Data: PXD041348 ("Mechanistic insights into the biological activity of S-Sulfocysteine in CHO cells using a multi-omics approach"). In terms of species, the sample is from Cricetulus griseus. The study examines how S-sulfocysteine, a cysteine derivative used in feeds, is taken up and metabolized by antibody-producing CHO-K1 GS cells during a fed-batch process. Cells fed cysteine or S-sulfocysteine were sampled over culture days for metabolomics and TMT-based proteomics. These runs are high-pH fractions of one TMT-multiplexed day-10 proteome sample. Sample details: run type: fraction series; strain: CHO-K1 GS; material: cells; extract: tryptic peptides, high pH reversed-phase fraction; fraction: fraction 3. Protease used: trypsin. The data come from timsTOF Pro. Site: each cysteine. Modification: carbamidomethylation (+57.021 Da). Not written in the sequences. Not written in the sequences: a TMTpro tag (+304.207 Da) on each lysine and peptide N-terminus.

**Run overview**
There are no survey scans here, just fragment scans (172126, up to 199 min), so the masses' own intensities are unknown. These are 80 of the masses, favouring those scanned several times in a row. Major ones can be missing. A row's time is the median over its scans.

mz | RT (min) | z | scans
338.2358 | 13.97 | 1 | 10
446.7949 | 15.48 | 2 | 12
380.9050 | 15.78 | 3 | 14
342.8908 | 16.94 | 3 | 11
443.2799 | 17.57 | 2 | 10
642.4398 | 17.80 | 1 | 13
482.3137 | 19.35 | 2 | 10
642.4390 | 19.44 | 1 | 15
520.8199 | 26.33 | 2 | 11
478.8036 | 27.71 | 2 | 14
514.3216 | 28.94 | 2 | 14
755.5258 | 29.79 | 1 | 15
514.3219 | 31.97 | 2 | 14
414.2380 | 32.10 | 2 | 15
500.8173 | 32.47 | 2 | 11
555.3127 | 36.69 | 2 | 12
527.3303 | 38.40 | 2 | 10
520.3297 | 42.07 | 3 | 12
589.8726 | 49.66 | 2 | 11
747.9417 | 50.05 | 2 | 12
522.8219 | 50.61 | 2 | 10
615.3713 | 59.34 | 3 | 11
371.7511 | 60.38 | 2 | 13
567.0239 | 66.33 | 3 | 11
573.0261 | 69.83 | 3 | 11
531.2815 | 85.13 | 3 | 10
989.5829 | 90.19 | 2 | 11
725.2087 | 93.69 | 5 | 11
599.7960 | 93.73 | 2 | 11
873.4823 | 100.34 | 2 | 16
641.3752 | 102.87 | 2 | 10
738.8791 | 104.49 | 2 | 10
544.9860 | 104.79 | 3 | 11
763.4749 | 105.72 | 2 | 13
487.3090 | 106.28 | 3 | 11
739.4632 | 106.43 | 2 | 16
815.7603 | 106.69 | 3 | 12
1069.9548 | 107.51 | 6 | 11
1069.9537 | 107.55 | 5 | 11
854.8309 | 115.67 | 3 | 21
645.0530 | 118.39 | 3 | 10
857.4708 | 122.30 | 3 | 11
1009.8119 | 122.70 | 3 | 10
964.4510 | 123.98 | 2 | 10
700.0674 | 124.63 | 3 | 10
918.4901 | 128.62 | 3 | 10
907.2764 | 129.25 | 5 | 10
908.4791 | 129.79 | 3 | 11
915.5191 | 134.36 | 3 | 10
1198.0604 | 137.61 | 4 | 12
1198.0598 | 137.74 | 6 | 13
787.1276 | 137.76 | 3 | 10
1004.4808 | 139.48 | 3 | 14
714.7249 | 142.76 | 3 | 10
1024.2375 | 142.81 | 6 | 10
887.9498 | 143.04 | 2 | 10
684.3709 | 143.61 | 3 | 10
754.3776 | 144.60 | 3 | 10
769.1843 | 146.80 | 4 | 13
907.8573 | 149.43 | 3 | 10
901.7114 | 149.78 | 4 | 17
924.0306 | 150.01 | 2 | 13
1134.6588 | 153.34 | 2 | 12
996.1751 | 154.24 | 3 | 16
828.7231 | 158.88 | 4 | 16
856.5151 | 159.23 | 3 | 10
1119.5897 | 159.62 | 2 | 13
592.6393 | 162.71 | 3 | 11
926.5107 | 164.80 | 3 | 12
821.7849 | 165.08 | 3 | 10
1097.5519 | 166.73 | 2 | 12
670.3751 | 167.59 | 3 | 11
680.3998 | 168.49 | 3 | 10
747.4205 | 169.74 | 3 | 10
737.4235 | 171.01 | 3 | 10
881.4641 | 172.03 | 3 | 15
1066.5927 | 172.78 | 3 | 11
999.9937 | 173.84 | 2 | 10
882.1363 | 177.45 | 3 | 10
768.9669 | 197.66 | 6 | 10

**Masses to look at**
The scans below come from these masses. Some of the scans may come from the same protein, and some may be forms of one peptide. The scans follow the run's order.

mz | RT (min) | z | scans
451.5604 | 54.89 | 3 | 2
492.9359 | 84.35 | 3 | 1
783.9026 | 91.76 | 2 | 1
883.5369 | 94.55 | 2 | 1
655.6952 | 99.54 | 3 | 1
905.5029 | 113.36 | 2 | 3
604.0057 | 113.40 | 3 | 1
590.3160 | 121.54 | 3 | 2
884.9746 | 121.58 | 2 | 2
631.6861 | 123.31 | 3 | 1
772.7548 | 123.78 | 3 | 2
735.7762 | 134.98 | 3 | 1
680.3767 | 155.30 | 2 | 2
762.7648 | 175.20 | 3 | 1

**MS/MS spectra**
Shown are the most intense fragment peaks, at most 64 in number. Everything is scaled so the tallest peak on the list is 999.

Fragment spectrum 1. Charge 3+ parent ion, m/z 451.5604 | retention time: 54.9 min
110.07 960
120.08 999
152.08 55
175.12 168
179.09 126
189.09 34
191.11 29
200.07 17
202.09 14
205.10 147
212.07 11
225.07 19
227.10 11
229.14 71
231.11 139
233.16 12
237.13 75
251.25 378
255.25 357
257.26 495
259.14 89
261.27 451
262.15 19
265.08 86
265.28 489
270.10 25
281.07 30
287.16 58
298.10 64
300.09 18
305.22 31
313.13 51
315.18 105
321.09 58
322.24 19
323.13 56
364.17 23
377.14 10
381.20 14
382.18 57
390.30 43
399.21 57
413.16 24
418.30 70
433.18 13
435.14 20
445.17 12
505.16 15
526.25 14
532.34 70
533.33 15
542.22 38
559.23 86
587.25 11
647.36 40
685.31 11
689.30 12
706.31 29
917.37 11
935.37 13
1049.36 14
Potential peptides:
* INDFCHSR (confidence 0.99)
From: Ubiquitin-like modifier-activating enzyme 6 (Uba6, A0A8C2LMY7)
Peak assignments: {"immonium H": 110.07, "immonium F": 120.08, "y2+": 262.15, "y3-H2O+": 381.20, "y3-NH3+": 382.18, "a1+": 390.30, "y3+": 399.21, "b1+": 418.30, "b2+": 532.34, "y4-NH3+": 542.22, "y4+": 559.23, "b3+": 647.36, "y5+": 706.31, "y7-H2O+": 917.37, "y7+": 935.37}

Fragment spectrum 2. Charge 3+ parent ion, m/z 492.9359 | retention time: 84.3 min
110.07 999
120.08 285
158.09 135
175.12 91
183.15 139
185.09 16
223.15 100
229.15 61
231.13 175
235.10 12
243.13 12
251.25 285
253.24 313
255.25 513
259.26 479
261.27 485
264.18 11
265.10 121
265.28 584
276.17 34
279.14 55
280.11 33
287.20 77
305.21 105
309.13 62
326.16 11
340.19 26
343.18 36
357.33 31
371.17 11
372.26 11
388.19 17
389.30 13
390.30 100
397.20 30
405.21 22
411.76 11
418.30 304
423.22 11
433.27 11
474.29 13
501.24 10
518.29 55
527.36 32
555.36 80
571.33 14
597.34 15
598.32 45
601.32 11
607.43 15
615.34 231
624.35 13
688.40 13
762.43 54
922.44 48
Potential peptides:
* LHCFPLETR (confidence 0.99)
From: Ubiquitin-like modifier-activating enzyme 6 (Uba6, A0A8C2LMY7)
Peak assignments: {"immonium H": 110.07, "immonium F": 120.08, "y1-NH3+": 158.09, "y1+": 175.12, "y2+": 276.17, "whole tag": 305.21, "y3-NH3+": 388.19, "a1+": 390.30, "y3+": 405.21, "b1+": 418.30, "y4+": 518.29, "a2+": 527.36, "b2+": 555.36, "y5-H2O+": 597.34, "y5-NH3+": 598.32, "b7++": 601.32, "y5+": 615.34, "y6+": 762.43, "y7+": 922.44}

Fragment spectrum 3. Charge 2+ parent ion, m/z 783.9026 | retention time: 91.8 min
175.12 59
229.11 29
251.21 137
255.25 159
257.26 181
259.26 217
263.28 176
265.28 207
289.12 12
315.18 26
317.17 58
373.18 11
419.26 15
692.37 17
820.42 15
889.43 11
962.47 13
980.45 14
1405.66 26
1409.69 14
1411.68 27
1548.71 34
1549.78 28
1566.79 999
Potential peptides:
* NWSQCVELAR (confidence 0.90)
From: Ubiquitin-like modifier-activating enzyme 6 (Uba6, A0A8C2LMY7)
Peak assignments: {"y1+": 175.12, "b1+": 419.26, "b3+": 692.37, "b4+": 820.42, "y8+": 962.47, "b5+": 980.45, "precursor+": 1566.79}

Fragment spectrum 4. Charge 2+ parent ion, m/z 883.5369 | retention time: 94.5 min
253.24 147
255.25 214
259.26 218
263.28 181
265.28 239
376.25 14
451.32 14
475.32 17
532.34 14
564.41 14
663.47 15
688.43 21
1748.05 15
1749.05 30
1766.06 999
Potential peptides:
* AVGGVASQEVLK (confidence 0.90)
From: Ubiquitin-like modifier-activating enzyme 6 (Uba6, A0A8C2LMY7)
Peak assignments: {"b1+": 376.25, "y1+": 451.32, "b2+": 475.32, "b3+": 532.34, "y2+": 564.41, "y3+": 663.47, "b5+": 688.43, "precursor+": 1766.06}

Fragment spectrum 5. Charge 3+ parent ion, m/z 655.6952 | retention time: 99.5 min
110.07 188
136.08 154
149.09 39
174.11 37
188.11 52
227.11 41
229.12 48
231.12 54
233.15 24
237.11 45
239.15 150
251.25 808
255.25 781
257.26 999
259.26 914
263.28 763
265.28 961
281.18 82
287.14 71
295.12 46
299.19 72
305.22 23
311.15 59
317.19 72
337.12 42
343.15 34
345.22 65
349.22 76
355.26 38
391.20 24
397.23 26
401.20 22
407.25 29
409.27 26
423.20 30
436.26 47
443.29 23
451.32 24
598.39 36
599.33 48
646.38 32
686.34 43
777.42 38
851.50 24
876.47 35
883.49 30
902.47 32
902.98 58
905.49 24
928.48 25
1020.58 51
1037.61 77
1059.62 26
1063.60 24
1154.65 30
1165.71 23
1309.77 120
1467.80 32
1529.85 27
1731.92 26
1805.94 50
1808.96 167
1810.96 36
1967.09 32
Potential peptides:
* MYSIEPADRFK (confidence 0.90)
From: Ubiquitin-like modifier-activating enzyme 6 (Uba6, A0A8C2LMY7)
Peak assignments: {"immonium Y": 136.08, "whole tag": 305.22, "b1+": 436.26, "y1+": 451.32, "y2+": 598.39, "b2+": 599.33, "b3+": 686.34, "y4-H2O+": 851.50, "b5+": 928.48, "y6-NH3+": 1020.58, "y6+": 1037.61, "y10+": 1529.85}

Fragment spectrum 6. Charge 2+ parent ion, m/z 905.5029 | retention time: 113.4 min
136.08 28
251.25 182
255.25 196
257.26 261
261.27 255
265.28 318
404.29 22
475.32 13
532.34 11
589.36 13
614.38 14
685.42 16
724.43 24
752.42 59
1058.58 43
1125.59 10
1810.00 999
Potential peptides:
* VAGGYPFEAYK (confidence 0.90)
From: Ubiquitin-like modifier-activating enzyme 6 (Uba6, A0A8C2LMY7)
Peak assignments: {"immonium Y": 136.08, "b1+": 404.29, "b2+": 475.32, "b3+": 532.34, "b4+": 589.36, "y2+": 614.38, "y3+": 685.42, "a5+": 724.43, "b5+": 752.42, "y6+": 1058.58, "b8+": 1125.59, "precursor+": 1810.00}

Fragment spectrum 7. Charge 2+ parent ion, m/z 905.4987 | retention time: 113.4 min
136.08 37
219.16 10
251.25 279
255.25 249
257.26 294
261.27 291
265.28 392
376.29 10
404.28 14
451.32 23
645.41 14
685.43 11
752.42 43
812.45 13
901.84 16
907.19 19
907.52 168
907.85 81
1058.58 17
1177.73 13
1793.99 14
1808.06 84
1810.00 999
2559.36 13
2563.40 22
Same precursor as scan 6 and at about the same time. Shared peaks include that scan's b1+, b5+, y3+ and y6+.
Potential peptides:
* VAGGYPFEAYK (confidence 0.90)
From: Ubiquitin-like modifier-activating enzyme 6 (Uba6, A0A8C2LMY7)
Peak assignments: {"immonium Y": 136.08, "a1+": 376.29, "b1+": 404.28, "y1+": 451.32, "y3+": 685.43, "b5+": 752.42, "y6+": 1058.58, "precursor+": 1810.00}

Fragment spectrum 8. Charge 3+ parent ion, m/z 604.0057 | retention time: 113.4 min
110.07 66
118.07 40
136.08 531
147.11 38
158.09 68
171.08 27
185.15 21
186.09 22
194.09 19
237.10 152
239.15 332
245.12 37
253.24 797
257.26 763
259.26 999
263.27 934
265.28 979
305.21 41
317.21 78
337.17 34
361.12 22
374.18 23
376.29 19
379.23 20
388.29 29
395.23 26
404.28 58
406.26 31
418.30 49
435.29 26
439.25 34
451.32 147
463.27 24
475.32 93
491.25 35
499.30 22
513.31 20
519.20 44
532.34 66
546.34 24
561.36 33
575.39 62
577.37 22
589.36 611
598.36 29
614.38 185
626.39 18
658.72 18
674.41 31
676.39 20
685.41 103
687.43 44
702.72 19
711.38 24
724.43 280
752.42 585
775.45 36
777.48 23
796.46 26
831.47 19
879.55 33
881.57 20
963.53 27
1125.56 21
Same neutral mass as scan 6, at another charge and at about the same time. Shared peaks include that scan's b1+, b2+, b3+, b4+, b5+, y2+ and y3+.
Potential peptides:
* VAGGYPFEAYK (confidence 0.99)
From: Ubiquitin-like modifier-activating enzyme 6 (Uba6, A0A8C2LMY7)
Peak assignments: {"immonium Y": 136.08, "internal-AGG": 186.09, "whole tag": 305.21, "a1+": 376.29, "b1+": 404.28, "y1+": 451.32, "b2+": 475.32, "b3+": 532.34, "a4+": 561.36, "b4+": 589.36, "y2+": 614.38, "y3+": 685.41, "a5+": 724.43, "b5+": 752.42, "y4-H2O+": 796.46, "b6-H2O+": 831.47}

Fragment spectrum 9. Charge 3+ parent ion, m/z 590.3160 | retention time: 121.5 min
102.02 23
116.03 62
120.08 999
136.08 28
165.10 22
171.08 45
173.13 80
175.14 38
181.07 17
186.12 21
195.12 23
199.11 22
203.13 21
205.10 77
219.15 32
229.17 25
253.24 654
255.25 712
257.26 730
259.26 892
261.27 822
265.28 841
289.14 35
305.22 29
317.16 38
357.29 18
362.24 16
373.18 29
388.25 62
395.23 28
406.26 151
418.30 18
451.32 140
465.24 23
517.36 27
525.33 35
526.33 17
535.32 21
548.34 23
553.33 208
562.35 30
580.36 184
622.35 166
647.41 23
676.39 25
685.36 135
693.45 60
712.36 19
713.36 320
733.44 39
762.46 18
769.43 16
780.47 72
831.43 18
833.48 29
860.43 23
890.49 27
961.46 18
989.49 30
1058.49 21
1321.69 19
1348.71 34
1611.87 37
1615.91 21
Potential peptides:
* TFCFESLEK (confidence 0.99)
From: Ubiquitin-like modifier-activating enzyme 6 (Uba6, A0A8C2LMY7)
Peak assignments: {"immonium F": 120.08, "b1+": 406.26, "y1+": 451.32, "a2+": 525.33, "b2-H2O+": 535.32, "b2+": 553.33, "y2-H2O+": 562.35, "y2+": 580.36, "a3+": 685.36, "y3+": 693.45, "b3+": 713.36, "y4-H2O+": 762.46, "y4+": 780.47, "b4+": 860.43, "b6-H2O+": 1058.49}

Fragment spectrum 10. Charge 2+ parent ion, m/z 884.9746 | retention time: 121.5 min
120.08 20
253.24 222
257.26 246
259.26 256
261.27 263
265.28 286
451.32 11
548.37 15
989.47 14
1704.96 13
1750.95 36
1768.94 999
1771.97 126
Potential peptides:
* TFCFESLEK (confidence 0.90)
From: Ubiquitin-like modifier-activating enzyme 6 (Uba6, A0A8C2LMY7)
Peak assignments: {"immonium F": 120.08, "y1+": 451.32, "b5+": 989.47, "precursor+": 1768.94}

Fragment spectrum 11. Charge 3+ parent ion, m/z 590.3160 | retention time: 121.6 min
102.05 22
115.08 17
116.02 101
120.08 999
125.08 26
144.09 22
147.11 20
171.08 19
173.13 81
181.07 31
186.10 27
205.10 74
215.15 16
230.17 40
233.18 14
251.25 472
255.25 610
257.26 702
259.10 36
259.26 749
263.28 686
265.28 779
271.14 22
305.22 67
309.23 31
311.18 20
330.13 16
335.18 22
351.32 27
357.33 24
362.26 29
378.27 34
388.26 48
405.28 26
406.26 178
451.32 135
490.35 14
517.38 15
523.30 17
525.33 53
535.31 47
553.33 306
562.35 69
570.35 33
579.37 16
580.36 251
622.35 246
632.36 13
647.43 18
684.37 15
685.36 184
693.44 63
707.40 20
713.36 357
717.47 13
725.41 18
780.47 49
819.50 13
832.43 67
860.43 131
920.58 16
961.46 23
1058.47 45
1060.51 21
Same precursor as scan 9 and at about the same time. Recurring here: scan 9's b1+, b2+, b3+, b4+, y1+, y2+, y3+ and y4+.
Potential peptides:
* TFCFESLEK (confidence 0.99)
From: Ubiquitin-like modifier-activating enzyme 6 (Uba6, A0A8C2LMY7)
Peak assignments: {"immonium E": 102.05, "immonium F": 120.08, "a1+": 378.27, "b1+": 406.26, "y1+": 451.32, "a2+": 525.33, "b2+": 553.33, "y2-H2O+": 562.35, "y2+": 580.36, "a3+": 685.36, "y3+": 693.44, "b3+": 713.36, "y4+": 780.47, "a4+": 832.43, "b4+": 860.43}

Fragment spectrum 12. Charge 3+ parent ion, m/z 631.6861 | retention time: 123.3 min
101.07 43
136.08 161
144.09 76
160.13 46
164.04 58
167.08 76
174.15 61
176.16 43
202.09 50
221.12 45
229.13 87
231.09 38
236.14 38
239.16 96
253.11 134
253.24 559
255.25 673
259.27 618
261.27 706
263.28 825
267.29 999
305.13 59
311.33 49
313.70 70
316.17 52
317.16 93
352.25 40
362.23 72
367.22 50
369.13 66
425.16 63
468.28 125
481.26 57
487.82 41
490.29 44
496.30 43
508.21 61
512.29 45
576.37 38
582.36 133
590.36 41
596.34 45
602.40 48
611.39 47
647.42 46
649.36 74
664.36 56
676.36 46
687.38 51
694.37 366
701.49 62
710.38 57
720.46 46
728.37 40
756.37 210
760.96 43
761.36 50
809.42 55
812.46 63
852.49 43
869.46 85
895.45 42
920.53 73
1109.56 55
Potential peptides:
* YQCIVLTEMK (confidence 0.99)
From: Ubiquitin-like modifier-activating enzyme 6 (Uba6, A0A8C2LMY7)
Peak assignments: {"immonium Y": 136.08, "b1+": 468.28, "y2+": 582.36, "b2+": 596.34, "y8++": 649.36, "y3-NH3+": 694.37, "a3+": 728.37, "b3+": 756.37, "y4+": 812.46, "b4+": 869.46}

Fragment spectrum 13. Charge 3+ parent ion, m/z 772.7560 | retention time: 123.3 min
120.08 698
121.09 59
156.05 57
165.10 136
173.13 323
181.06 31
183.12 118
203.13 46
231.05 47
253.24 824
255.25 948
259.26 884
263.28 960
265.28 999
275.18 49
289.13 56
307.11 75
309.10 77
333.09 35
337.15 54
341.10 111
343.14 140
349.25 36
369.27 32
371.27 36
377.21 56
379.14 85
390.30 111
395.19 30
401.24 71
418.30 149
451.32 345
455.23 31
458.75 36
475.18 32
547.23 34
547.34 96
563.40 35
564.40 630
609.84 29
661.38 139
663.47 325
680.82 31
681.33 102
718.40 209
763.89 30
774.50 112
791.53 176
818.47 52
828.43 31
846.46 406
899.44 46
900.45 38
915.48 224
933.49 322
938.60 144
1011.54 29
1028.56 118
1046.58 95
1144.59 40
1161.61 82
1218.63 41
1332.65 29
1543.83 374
Potential peptides:
* IENGQSLDGCFQVIK (confidence 0.99)
From: Ubiquitin-like modifier-activating enzyme 6 (Uba6, A0A8C2LMY7)
Peak assignments: {"immonium F": 120.08, "immonium F isotope": 121.09, "internal-DGC": 333.09, "a1+": 390.30, "b1+": 418.30, "y1+": 451.32, "b2+": 547.34, "y2+": 564.40, "b3+": 661.38, "y3+": 663.47, "b4+": 718.40, "y4-NH3+": 774.50, "y4+": 791.53, "a5+": 818.47, "b5+": 846.46, "b6-H2O+": 915.48, "b6+": 933.49, "y5+": 938.60, "b7-H2O+": 1028.56, "b7+": 1046.58, "b8-NH3+": 1144.59, "b8+": 1161.61, "b9+": 1218.63}

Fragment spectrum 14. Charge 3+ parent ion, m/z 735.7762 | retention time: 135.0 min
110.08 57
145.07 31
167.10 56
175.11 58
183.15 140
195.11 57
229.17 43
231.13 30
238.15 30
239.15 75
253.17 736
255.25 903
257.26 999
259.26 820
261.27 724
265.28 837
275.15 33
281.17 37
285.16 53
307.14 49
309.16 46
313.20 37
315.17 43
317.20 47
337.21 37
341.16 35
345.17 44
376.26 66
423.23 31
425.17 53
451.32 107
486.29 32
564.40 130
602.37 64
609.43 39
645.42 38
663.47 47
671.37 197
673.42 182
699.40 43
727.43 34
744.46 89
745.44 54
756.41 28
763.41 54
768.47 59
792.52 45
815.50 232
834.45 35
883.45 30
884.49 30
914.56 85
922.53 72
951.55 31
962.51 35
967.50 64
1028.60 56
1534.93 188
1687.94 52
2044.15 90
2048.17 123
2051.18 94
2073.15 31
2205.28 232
Against scan 4, the neutral mass is about 439.25 Da heavier. The peaks in common include that scan's y1+, y2+ and y3+. Moved by the same mass: that scan's b1+ to 815.50 (b6+ here), b2+ to 914.56 (b7+ here).
Potential peptides:
* SPLAAAVGGVASQEVLK (confidence 0.90)
From: Ubiquitin-like modifier-activating enzyme 6 (Uba6, A0A8C2LMY7)
Peak assignments: {"y1+": 451.32, "y2+": 564.40, "y3+": 663.47, "b4+": 673.42, "b5+": 744.46, "y4+": 792.52, "b6+": 815.50, "b7+": 914.56, "b9+": 1028.60}

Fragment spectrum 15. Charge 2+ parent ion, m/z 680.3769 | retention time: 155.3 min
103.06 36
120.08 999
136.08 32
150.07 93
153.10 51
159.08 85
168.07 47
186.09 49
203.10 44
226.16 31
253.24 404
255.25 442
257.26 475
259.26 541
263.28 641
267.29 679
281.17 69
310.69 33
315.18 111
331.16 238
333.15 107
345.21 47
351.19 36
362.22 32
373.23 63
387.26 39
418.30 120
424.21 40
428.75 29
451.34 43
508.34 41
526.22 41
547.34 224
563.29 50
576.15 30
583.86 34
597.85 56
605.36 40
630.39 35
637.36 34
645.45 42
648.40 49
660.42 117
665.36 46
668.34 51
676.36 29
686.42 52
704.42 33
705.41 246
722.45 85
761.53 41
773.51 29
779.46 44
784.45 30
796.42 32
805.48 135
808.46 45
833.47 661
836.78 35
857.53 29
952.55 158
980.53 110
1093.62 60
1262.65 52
Potential peptides:
* LETGQFITF (confidence 0.98)
From: Ubiquitin-like modifier-activating enzyme 6 (Uba6, A0A8C2LMY7)
Peak assignments: {"immonium F": 120.08, "b1+": 418.30, "b2+": 547.34, "b3-H2O+": 630.39, "b3+": 648.40, "b4+": 705.41, "a5+": 805.48, "b5+": 833.47, "b6+": 980.53, "b7+": 1093.62}

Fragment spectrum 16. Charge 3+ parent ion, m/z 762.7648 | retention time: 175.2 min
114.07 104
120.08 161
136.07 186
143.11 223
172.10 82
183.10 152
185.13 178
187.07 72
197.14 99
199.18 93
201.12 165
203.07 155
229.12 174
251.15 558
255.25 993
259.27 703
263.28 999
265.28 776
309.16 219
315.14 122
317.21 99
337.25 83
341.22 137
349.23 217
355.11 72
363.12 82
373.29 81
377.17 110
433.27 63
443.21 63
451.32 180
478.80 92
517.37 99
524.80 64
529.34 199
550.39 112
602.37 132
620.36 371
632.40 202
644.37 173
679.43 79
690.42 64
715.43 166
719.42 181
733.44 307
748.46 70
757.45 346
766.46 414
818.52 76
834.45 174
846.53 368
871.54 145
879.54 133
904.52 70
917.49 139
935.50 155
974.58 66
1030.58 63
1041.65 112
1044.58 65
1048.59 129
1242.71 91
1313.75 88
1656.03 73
Potential peptides:
* DLSVDTLMDILSEVK (confidence 0.99)
From: Ubiquitin-like modifier-activating enzyme 6 (Uba6, A0A8C2LMY7)
Peak assignments: {"y1+": 451.32, "y2+": 550.39, "b3+": 620.36, "y3+": 679.43, "b4+": 719.42, "y4-H2O+": 748.46, "y4+": 766.46, "b5+": 834.45, "y5+": 879.54, "b6-H2O+": 917.49, "b6+": 935.50, "b7-H2O+": 1030.58, "b7+": 1048.59}

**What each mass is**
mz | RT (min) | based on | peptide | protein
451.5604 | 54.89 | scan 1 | INDFCHSR | Uba6
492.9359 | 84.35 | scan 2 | LHCFPLETR | Uba6
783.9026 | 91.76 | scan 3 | NWSQCVELAR | Uba6
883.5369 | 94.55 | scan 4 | AVGGVASQEVLK | Uba6
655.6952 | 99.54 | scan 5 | MYSIEPADRFK | Uba6
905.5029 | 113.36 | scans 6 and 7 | VAGGYPFEAYK | Uba6
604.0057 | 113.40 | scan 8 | VAGGYPFEAYK | Uba6
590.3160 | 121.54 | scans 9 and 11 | TFCFESLEK | Uba6
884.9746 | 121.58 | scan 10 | TFCFESLEK | Uba6
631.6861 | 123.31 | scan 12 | YQCIVLTEMK | Uba6
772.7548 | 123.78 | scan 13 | IENGQSLDGCFQVIK | Uba6
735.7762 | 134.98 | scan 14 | SPLAAAVGGVASQEVLK | Uba6
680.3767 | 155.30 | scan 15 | LETGQFITF | Uba6
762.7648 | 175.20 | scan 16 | DLSVDTLMDILSEVK | Uba6

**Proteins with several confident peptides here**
- Scans 1, 2, 3, 4, 5, 6, 7, 8, 9, 10, 11, 12, 13, 14, 15 and 16: 12 peptides of Ubiquitin-like modifier-activating enzyme 6 (Uba6, A0A8C2LMY7). These scans cover residues 154-163, 170-177, 239-247, 296-304, 388-404, 673-687, 695-704, 719-727, 777-791, 872-882 and 912-922 of its 1053 residues.